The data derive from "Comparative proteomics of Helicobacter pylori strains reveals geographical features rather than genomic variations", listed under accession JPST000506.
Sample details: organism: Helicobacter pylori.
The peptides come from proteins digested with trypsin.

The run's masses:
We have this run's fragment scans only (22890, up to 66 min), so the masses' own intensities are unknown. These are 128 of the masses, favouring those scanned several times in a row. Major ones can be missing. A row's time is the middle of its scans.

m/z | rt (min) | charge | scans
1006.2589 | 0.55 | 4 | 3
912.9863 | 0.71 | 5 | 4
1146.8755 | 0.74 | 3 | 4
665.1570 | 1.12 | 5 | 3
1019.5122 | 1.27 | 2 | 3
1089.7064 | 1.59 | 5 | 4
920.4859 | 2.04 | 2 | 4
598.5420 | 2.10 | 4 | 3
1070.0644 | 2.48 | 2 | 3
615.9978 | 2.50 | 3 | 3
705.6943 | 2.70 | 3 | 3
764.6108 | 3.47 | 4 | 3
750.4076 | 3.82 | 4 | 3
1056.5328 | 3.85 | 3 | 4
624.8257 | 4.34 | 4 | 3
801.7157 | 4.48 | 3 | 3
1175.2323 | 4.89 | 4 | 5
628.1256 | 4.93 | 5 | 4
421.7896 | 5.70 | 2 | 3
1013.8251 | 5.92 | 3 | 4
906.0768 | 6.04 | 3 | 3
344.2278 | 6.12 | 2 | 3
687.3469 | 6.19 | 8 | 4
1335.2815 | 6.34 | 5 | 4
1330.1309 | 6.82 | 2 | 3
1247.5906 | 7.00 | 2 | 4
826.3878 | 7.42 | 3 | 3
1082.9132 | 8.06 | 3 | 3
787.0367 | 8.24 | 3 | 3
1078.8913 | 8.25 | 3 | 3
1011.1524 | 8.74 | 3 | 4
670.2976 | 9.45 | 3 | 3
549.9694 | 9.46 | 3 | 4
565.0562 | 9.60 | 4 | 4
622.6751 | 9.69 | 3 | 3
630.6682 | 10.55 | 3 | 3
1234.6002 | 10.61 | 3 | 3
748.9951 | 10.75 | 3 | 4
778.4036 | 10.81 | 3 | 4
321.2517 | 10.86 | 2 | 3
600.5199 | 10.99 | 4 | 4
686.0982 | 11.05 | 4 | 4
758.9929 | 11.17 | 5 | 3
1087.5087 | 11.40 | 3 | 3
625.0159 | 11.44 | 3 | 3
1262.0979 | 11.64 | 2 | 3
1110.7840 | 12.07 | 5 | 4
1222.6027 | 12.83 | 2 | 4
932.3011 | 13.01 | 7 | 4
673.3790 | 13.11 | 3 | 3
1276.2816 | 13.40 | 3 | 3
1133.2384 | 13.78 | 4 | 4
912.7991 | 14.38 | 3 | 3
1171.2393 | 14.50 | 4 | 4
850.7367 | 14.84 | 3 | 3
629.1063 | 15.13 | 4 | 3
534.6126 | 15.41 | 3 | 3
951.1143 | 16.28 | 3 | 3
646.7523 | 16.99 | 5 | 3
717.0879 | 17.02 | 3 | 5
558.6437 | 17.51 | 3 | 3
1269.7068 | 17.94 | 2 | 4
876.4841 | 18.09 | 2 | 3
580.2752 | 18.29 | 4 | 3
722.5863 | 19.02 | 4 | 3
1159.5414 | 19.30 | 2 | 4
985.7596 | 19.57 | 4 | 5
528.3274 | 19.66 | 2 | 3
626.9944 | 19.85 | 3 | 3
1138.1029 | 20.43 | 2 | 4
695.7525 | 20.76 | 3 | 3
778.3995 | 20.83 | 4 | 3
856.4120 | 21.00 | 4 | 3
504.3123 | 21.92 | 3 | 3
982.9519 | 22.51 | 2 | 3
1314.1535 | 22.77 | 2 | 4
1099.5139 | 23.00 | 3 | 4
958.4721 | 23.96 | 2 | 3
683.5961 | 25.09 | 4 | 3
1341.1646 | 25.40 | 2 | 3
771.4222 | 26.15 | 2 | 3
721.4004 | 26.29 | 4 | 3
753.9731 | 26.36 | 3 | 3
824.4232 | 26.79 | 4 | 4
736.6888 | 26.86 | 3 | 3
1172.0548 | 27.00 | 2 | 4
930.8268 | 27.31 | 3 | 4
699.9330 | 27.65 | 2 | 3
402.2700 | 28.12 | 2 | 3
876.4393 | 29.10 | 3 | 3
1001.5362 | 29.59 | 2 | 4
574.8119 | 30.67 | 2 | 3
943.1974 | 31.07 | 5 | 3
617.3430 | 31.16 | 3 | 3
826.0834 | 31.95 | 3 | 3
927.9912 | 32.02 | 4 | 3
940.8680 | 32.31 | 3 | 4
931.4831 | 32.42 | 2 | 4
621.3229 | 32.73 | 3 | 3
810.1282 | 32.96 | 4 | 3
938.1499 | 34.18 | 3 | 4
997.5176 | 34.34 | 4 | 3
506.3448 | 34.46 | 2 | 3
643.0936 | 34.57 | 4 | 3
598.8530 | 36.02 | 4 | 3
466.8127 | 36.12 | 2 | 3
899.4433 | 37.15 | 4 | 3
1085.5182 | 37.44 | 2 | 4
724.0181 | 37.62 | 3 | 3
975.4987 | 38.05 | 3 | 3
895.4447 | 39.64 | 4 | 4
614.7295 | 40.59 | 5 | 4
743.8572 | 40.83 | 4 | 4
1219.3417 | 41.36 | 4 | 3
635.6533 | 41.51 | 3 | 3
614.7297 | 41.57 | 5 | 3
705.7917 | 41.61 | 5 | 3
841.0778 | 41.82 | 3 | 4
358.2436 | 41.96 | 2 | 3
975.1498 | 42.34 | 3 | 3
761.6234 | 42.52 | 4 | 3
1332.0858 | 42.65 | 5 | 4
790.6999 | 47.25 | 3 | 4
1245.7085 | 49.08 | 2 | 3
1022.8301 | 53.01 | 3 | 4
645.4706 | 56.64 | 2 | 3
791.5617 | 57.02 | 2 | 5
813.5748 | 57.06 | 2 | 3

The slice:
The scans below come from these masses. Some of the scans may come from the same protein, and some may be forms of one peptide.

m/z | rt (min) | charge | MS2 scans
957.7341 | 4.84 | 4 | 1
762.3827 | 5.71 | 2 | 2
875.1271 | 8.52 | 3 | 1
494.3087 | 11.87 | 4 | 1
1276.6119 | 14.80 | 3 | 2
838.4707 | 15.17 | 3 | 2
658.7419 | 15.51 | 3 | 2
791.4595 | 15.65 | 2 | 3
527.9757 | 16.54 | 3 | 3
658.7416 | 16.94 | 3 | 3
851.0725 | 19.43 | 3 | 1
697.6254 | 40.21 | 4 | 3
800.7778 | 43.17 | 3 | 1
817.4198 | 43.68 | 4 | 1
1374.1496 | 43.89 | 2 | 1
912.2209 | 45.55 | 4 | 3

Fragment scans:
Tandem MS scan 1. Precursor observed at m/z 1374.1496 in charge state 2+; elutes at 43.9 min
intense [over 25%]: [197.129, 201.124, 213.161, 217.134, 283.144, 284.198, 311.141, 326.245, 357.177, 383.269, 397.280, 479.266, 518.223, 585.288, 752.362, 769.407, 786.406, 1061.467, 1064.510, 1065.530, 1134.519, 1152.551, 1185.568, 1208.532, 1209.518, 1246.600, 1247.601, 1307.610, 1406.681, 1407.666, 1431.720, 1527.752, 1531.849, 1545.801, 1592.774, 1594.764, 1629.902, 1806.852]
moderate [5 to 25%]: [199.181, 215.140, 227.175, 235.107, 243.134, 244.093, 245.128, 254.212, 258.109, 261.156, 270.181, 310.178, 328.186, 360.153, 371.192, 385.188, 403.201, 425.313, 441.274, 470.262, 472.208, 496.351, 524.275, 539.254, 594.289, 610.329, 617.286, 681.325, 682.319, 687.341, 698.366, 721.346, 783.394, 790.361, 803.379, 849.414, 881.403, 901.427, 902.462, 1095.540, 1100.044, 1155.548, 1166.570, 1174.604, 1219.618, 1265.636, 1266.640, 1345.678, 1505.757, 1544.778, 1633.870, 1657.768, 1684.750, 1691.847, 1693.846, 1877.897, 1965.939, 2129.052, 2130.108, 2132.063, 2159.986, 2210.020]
Fragment assignments:
| m/z | ion |
|---|---|
| 310.178 | y(2) +YK |
| 524.275 | y(4) +DV |
| 687.341 | y(5) +Y |
| 786.406 | y(6) +V |
| 901.427 | y(7) +D |
| 1061.467 | y(8) +C(+57.02) |
| 1208.532 | y(9) +F |
| 1307.610 | y(10) +V |
| 1406.681 | y(11) +V |
| 1505.757 | y(12) +V |
| 1592.774 | y(13) +S |
| 1691.847 | y(14) +V |
| 1806.852 | y(15) +D |
| 1877.897 | y(16) +A |
| 311.141 | b(2) +YF |
| 539.254 | b(4) +ID |
| 1155.548 | b(10) |
| 283.144 | a(2) |
| 403.201 | PFSA internal |
Top hit: YFIDPFSADVSVVVFC(+57.02)DVYDVYK (confidence 99%)
From: Glutamine synthetase (glnA, P94845)

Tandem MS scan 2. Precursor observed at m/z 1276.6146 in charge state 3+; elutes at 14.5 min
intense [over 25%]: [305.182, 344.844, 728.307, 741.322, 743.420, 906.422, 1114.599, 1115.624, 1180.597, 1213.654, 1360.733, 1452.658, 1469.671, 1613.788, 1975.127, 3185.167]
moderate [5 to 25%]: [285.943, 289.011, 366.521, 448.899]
Fragment assignments: no ion series assigned
Top hit: no peptide assigned

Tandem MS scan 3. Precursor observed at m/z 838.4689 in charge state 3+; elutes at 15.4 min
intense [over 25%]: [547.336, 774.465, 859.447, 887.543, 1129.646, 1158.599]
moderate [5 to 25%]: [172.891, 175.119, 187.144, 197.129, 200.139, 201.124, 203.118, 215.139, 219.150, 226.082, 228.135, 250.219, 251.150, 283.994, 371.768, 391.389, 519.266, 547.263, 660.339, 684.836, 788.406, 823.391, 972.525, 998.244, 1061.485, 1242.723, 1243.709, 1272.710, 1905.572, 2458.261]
Fragment assignments:
| m/z | ion |
|---|---|
| 175.119 | y(1) +R |
| 547.336 | y(4) +PFK |
| 774.465 | y(6) +NI |
| 887.543 | y(7) +L |
| 1129.646 | y(9) +NQ |
| 1242.723 | y(10) +L |
| 547.263 | b(4) |
| 660.339 | b(5) +L |
| 788.406 | b(6) +Q |
| 859.447 | b(7) +A |
| 972.525 | b(8) +I |
| 1158.599 | b(10) +EG |
| 219.150 | a(2) |
| 519.266 | a(4) |
| 200.139 | LN-CO internal |
| 228.135 | LN internal |
| 251.150 | HL internal |
Top hit: VFYHLQAIEGLLNQLNIPFKR (confidence 90%)
From: Purine-nucleoside phosphorylase (F7218_01345, A0A7K1NYV4)

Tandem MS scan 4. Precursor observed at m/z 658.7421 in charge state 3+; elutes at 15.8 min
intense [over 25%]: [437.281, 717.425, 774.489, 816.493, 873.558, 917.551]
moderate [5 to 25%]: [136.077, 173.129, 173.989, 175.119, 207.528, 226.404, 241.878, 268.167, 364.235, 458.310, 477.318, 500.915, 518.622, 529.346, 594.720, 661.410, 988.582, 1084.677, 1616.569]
Fragment assignments:
| m/z | ion |
|---|---|
| 175.119 | y(1) +R |
| 458.310 | y(4) +VIA |
| 529.346 | y(5) +A |
| 717.425 | y(7) +ST |
| 816.493 | y(8) +V |
| 917.551 | y(9) +T |
| 988.582 | y(10) +A |
| 364.235 | b(3) +HLI |
| 477.318 | b(4) +L |
| 661.410 | b(6) +PS |
| 774.489 | b(7) +I |
| 873.558 | b(8) +V |
| 437.281 | b(8)^2 |
Top hit: HLILPSIVLATVSTAVIAR (confidence 99%)
From: Dipeptide ABC transporter permease DppB (dppB, A0A1Q2TS62)

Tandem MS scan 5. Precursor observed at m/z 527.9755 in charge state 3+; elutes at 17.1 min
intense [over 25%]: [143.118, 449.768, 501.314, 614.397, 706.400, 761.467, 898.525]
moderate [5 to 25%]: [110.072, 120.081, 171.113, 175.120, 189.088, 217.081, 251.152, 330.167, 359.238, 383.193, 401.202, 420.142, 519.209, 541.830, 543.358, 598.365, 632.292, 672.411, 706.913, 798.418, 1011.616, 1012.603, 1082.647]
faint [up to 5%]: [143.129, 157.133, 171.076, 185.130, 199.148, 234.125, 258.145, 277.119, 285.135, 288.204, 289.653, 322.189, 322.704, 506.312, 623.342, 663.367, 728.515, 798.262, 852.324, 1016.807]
Fragment assignments:
| m/z | ion |
|---|---|
| 175.120 | y(1) +R |
| 288.204 | y(2) +L |
| 501.314 | y(5) +GGV |
| 614.397 | y(6) +L |
| 761.467 | y(7) +F |
| 898.525 | y(8) +H |
| 449.768 | y(8)^2 |
| 1011.616 | y(9) +L |
| 506.312 | y(9)^2 |
| 1082.647 | y(10) +A |
| 541.830 | y(10)^2 |
| 598.365 | y(11)^2 +L |
| 706.400 | y(13)^2 +SE |
| 171.113 | b(2) +GL |
| 258.145 | b(3) +S |
| 143.118 | a(2) |
| 157.133 | LA-CO internal |
| 185.130 | LA internal |
| 189.088 | SE-CO internal |
| 217.081 | SE internal |
| 251.152 | LH internal |
| 285.135 | HF internal |
| 322.189 | ALH internal |
| 330.167 | LSE internal |
| 401.202 | SELA internal |
| 110.072 | imm H |
| 120.081 | imm F |
Top hit: GLSELALHFLGGVLR (confidence 99%)
From: a variant or close relative of Glutamine synthetase (glnA, P94845)

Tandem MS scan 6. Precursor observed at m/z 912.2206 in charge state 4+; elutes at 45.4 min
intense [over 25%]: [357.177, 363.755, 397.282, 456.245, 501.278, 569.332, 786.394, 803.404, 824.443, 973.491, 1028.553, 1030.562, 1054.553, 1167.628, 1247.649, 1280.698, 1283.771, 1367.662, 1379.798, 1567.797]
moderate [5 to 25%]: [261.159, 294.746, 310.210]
Fragment assignments: no ion series assigned
Top hit: no peptide assigned

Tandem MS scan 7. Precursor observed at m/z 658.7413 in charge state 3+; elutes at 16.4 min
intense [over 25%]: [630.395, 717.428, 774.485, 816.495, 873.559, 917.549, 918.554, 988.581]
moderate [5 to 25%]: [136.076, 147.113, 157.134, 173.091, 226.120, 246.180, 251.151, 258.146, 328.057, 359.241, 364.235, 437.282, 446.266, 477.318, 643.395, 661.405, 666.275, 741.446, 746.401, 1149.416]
Same precursor as scan 4. Recurring here: scan 4's b(6), b(7), b(8), b(8)^2, y(7), y(8), y(9) and y(10).
Fragment assignments:
| m/z | ion |
|---|---|
| 359.241 | y(3) +IAR |
| 630.395 | y(6) +TAV |
| 717.428 | y(7) +S |
| 816.495 | y(8) +V |
| 917.549 | y(9) +T |
| 988.581 | y(10) +A |
| 251.151 | b(2) +HL |
| 364.235 | b(3) +I |
| 477.318 | b(4) +L |
| 661.405 | b(6) +PS |
| 774.485 | b(7) +I |
| 873.559 | b(8) +V |
| 437.282 | b(8)^2 |
| 643.395 | b(6)-H2O |
| 173.091 | AT internal |
| 918.554 | y(9) isotope |
Top hit: HLILPSIVLATVSTAVIAR (confidence 99%)
From: Dipeptide ABC transporter permease DppB (dppB, A0A1Q2TS62)

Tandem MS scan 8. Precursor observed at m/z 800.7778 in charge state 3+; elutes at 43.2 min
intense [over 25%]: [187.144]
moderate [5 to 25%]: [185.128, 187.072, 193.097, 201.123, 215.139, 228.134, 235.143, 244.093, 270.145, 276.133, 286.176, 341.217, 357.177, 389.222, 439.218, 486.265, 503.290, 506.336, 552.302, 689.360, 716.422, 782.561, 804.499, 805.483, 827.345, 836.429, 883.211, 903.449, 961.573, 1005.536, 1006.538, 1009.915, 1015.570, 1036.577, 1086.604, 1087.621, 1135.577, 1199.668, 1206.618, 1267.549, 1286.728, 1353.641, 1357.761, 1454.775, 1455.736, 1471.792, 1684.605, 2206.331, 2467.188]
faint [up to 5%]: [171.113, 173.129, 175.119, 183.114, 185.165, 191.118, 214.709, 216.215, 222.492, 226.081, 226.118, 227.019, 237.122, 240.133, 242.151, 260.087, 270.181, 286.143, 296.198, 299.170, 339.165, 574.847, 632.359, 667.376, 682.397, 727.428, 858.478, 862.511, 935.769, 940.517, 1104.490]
Fragment assignments:
| m/z | ion |
|---|---|
| 486.265 | y(4) |
| 1015.570 | y(9) |
| 1086.604 | y(10) +A |
| 1286.728 | y(12) +SI |
| 1357.761 | y(13) +A |
| 1471.792 | y(14) +N |
| 187.072 | b(2) +DA |
| 357.177 | b(4) +IG |
| 858.478 | b(8) |
| 682.397 | y(6)-H2O |
| 1454.775 | y(14)-NH3 |
| 339.165 | b(4)-H2O |
Top hit: DAIGLFQIANASIATTILTHTTK (confidence 85%)
From: a variant or close relative of Lipid A 1-phosphatase (DB721_08540, A0A7Z6X6K9)

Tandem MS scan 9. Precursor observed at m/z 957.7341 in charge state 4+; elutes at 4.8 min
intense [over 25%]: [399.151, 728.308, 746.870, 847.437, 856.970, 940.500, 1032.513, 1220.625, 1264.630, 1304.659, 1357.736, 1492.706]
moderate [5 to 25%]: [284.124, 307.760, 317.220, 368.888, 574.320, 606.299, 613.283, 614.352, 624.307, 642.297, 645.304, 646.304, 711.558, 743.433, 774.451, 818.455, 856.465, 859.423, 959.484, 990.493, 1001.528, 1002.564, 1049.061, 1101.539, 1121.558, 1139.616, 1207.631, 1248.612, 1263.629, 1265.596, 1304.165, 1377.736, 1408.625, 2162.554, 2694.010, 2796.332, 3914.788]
Fragment assignments: no ion series assigned
Top hit: none found
Seems to contain ions of: LPSVSFSVISMDLPFSQGQIC(+57.02)GAEGIK, charge 3, m/z 956.48; its peaks: y(3) 317.220, y(6) 574.320, y(8) 847.437, y(10) 1032.513, b(12) 1263.629

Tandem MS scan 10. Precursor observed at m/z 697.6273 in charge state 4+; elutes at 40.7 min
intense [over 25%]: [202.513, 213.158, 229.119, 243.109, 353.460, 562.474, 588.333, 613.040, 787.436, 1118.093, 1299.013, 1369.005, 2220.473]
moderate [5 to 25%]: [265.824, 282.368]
Fragment assignments:
| m/z | ion |
|---|---|
| 588.333 | y(6) |
| 787.436 | y(8) +AQ |
| 213.158 | b(2) +VL |
Top hit: VLNQVGLETFVVHHEVAQAQGEVGVK (confidence 60%)
From: Glutamine synthetase (glnA, P94845), if the peptide is right

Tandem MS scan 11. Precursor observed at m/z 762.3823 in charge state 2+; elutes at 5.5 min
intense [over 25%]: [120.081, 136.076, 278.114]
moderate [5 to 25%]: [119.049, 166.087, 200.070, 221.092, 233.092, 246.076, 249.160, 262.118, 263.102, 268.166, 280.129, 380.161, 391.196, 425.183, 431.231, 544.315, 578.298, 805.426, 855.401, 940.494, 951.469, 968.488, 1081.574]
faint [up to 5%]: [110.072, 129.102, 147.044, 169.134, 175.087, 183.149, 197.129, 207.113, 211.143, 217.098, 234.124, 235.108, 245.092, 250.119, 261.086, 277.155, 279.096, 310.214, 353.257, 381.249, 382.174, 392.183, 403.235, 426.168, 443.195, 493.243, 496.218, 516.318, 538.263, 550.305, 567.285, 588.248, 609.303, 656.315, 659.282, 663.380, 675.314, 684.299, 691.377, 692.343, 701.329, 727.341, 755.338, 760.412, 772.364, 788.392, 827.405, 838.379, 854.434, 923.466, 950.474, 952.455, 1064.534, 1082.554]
Fragment assignments:
| m/z | ion |
|---|---|
| 166.087 | y(1) +F |
| 280.129 | y(2) +N |
| 443.195 | y(3) +Y |
| 211.143 | b(2) +LP |
| 310.214 | b(3) +V |
| 381.249 | b(4) +A |
| 544.315 | b(5) +Y |
| 691.377 | b(6) +F |
| 805.426 | b(7) +N |
| 968.488 | b(8) +Y |
| 1081.574 | b(9) +I |
| 262.118 | y(2)-H2O |
| 263.102 | y(2)-NH3 |
| 425.183 | y(3)-H2O |
| 426.168 | y(3)-NH3 |
| 538.263 | y(4)-H2O |
| 788.392 | b(7)-NH3 |
| 950.474 | b(8)-H2O |
| 951.469 | b(8)-NH3 |
| 1064.534 | b(9)-NH3 |
| 183.149 | a(2) |
| 353.257 | a(4) |
| 516.318 | a(5) |
| 940.494 | a(8) |
| 169.134 | PV-CO internal |
| 197.129 | PV internal |
| 207.113 | AY-CO internal |
| 235.108 | AY internal |
| 249.160 | YI-CO internal |
| 250.119 | NY-CO internal |
| 268.166 | PVA internal |
| 277.155 | YI internal |
| 278.114 | NY internal |
| 382.174 | AYF internal |
| 391.196 | NYI internal |
| 431.231 | PVAY internal |
| 496.218 | AYFN internal |
| 578.298 | PVAYF internal |
| 588.248 | YFNY internal |
| 692.343 | PVAYFN internal |
| 120.081 | imm F |
| 136.076 | imm Y |
Top hit: LPVAYFNYIYNF (confidence 99%)
From: Outer membrane protein (B0X69_01485, A0A4Y4X4Z1)

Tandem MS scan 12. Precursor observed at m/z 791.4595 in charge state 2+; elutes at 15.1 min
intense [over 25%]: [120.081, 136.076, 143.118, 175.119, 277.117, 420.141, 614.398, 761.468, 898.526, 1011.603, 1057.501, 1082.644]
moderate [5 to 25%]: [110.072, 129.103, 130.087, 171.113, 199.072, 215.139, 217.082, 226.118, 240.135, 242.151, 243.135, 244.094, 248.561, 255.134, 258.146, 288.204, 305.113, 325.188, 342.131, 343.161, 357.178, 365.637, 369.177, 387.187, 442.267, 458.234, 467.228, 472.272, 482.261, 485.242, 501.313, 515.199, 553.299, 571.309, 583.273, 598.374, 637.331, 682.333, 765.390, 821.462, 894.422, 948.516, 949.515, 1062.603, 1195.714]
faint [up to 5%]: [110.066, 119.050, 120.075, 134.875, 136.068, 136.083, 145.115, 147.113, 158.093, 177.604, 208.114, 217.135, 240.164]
Same neutral mass as scan 5, at another charge, but 2 min earlier. The peaks in common include that scan's y(2), y(5), y(6), y(7), y(8), y(9), y(10) and y(11)^2.
Fragment assignments:
| m/z | ion |
|---|---|
| 175.119 | y(1) +R |
| 288.204 | y(2) +L |
| 501.313 | y(5) +GGV |
| 614.398 | y(6) +L |
| 761.468 | y(7) +F |
| 898.526 | y(8) +H |
| 1011.603 | y(9) +L |
| 1082.644 | y(10) +A |
| 1195.714 | y(11) +L |
| 598.374 | y(11)^2 |
| 171.113 | b(2) +GL |
| 258.146 | b(3) +S |
| 387.187 | b(4) +E |
| 571.309 | b(6) +LA |
| 821.462 | b(8) +LH |
| 158.093 | y(1)-NH3 |
| 240.135 | b(3)-H2O |
| 369.177 | b(4)-H2O |
| 482.261 | b(5)-H2O |
| 553.299 | b(6)-H2O |
| 143.118 | a(2) |
| 199.072 | SE-H2O internal |
| 215.139 | EL-CO internal |
| 217.082 | SE internal |
| 243.135 | EL internal |
| 110.072 | imm H |
| 120.081 | imm F |
Top hit: GLSELALHFLGGVLR (confidence 99%)
From: a variant or close relative of Glutamine synthetase (glnA, P94845)

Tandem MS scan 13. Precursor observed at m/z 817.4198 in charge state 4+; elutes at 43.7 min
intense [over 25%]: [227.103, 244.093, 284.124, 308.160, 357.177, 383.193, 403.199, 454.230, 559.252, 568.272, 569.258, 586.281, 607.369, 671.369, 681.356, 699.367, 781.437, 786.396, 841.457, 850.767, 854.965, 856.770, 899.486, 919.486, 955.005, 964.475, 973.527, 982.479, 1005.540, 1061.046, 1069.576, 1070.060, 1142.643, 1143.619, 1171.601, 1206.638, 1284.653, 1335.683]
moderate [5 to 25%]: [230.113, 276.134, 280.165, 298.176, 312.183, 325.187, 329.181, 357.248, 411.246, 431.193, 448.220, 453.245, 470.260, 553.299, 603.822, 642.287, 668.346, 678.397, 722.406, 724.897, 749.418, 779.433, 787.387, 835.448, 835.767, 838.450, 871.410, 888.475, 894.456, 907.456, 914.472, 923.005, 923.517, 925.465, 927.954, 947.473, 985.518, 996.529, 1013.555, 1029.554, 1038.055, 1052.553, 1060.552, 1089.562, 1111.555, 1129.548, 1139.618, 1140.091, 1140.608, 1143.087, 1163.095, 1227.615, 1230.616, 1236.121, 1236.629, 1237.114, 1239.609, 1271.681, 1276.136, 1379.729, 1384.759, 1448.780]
Fragment assignments:
| m/z | ion |
|---|---|
| 312.183 | y(2) +HR |
| 411.246 | y(3) +V |
| 671.369 | y(5) +M(+15.99)I |
| 786.396 | y(6) +D |
| 899.486 | y(7) +I |
| 1069.576 | y(9) +GL |
| 1206.638 | y(10) +H |
| 603.822 | y(10)^2 |
| 1335.683 | y(11) +E |
| 668.346 | y(11)^2 |
| 1448.780 | y(12) +L |
| 724.897 | y(12)^2 |
| 781.437 | y(13)^2 +L |
| 854.965 | y(14)^2 +F |
| 919.486 | y(15)^2 +E |
| 955.005 | y(16)^2 +A |
| 1005.540 | y(17)^2 +T |
| 1143.087 | y(19)^2 +FQ |
| 1171.601 | y(20)^2 +G |
| 1236.121 | y(21)^2 +E |
| 1284.653 | y(22)^2 +P |
| 856.770 | y(22)^3 |
| 894.456 | y(23)^3 +L |
| 230.113 | b(2) +QT |
| 586.281 | b(6) |
| 699.367 | b(7) +L |
| 925.465 | b(9) +PE |
| 982.479 | b(10) +G |
| 1129.548 | b(11) +F |
| 607.369 | y(5)-CH4SO |
| 1052.553 | y(9)-NH3 |
| 1142.643 | y(10)-CH4SO |
| 1271.681 | y(11)-CH4SO |
| 923.005 | y(16)-CH4SO^2 |
| 973.527 | y(17)-CH4SO^2 |
| 996.529 | y(17)-H2O^2 |
| 1060.552 | y(18)-H2O^2 |
| 1061.046 | y(18)-NH3^2 |
| 1163.095 | y(20)-NH3^2 |
| 1227.615 | y(21)-NH3^2 |
| 1276.136 | y(22)-NH3^2 |
| 325.187 | b(3)-H2O |
| 383.193 | b(4)-NH3 |
| 453.245 | b(5)-H2O |
| 454.230 | b(5)-NH3 |
| 568.272 | b(6)-H2O |
| 569.258 | b(6)-NH3 |
| 681.356 | b(7)-H2O |
| 907.456 | b(9)-H2O |
| 964.475 | b(10)-H2O |
| 1111.555 | b(11)-H2O |
| 1239.609 | b(12)-H2O |
| 1089.562 | p^3 |
| 227.103 | PE internal |
| 244.093 | GAD internal |
| 276.134 | FQ internal |
| 284.124 | PEG internal |
| 357.177 | IGAD internal |
| 431.193 | PEGF internal |
| 448.220 | FQTA internal |
| 559.252 | PEGFQ internal |
| 1236.629 | y(21)^2 isotope |
Top hit: QTIGADLPEGFQTAEFLLEHGLIDM(+15.99)IVHR (confidence 99%)
From: Acetyl-coenzyme A carboxylase carboxyl transferase subunit beta (accD, O25604)

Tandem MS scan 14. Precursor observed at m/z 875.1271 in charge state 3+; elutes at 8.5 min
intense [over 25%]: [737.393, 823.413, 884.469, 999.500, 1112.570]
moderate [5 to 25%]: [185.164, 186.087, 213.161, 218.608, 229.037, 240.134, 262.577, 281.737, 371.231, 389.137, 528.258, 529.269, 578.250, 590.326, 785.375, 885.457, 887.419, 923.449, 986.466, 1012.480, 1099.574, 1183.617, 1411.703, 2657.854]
Fragment assignments:
| m/z | ion |
|---|---|
| 590.326 | y(5) |
| 737.393 | y(6) +F |
| 884.469 | y(7) +F |
| 999.500 | y(8) +D |
| 1112.570 | y(9) +L |
| 1183.617 | y(10) +A |
| 1411.703 | y(12) +VE |
| 528.258 | b(5) |
| 371.231 | ISGL internal |
Top hit: GDIIEISGLEGKVEALDFFNTSLR (confidence 90%)
From: Mechanosensitive ion channel family protein (HK440_05505, A0AAE7AP32)

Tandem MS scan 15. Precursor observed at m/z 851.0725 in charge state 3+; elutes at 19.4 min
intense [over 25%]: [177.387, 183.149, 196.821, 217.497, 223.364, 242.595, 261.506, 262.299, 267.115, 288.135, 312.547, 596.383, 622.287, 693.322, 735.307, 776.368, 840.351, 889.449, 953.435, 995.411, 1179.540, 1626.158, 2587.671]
Fragment assignments: no ion series assigned
Top hit: unknown

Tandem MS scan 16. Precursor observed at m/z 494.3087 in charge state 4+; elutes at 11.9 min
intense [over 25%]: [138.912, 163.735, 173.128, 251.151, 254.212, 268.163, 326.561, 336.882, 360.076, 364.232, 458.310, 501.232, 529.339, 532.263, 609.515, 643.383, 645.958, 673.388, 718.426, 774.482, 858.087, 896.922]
Same neutral mass as scan 4, in a different charge state, but 4 min earlier. Recurring here: scan 4's b(3), b(7), y(4) and y(5).
Fragment assignments:
| m/z | ion |
|---|---|
| 458.310 | y(4) |
| 529.339 | y(5) +A |
| 251.151 | b(2) +HL |
| 364.232 | b(3) +I |
| 774.482 | b(7) |
| 643.383 | b(6)-H2O |
Top hit: HLILPSIVLATVSTAVIAR (confidence 90%)
From: Dipeptide ABC transporter permease DppB (dppB, A0A1Q2TS62)

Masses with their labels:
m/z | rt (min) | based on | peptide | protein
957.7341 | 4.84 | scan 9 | no label | -
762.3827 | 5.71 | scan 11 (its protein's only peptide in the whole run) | LPVAYFNYIYNF | Outer membrane protein (A0A4Y4X4Z1) (rests on one peptide)
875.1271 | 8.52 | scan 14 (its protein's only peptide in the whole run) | GDIIEISGLEGKVEALDFFNTSLR | Mechanosensitive ion channel family protein (A0AAE7AP32) (rests on one peptide)
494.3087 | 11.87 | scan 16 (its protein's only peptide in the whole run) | HLILPSIVLATVSTAVIAR | dppB (rests on one peptide)
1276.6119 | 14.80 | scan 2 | no label | -
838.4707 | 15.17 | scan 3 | VFYHLQAIEGLLNQLNIPFKR | Purine-nucleoside phosphorylase (A0A7K1NYV4)
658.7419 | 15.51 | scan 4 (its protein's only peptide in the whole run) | HLILPSIVLATVSTAVIAR | dppB (rests on one peptide)
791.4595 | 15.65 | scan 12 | GLSELALHFLGGVLR | a variant or close relative of glnA
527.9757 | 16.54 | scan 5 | GLSELALHFLGGVLR | a variant or close relative of glnA
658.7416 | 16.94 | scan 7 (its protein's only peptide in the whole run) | HLILPSIVLATVSTAVIAR | dppB (rests on one peptide)
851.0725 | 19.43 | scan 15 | no label | -
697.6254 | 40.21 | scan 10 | VLNQVGLETFVVHHEVAQAQGEVGVK (uncertain) | glnA, if the peptide is right
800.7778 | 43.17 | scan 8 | DAIGLFQIANASIATTILTHTTK | a variant or close relative of Lipid A 1-phosphatase (A0A7Z6X6K9)
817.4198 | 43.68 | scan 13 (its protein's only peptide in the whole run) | QTIGADLPEGFQTAEFLLEHGLIDM(+15.99)IVHR | accD (rests on one peptide)
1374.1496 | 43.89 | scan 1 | YFIDPFSADVSVVVFC(+57.02)DVYDVYK | glnA
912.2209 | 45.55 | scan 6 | no label | -

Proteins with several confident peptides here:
- Scans 1, 5 and 12: 2 peptides of Glutamine synthetase (glnA, P94845) or of its close relatives. Scan 10 may belong here too.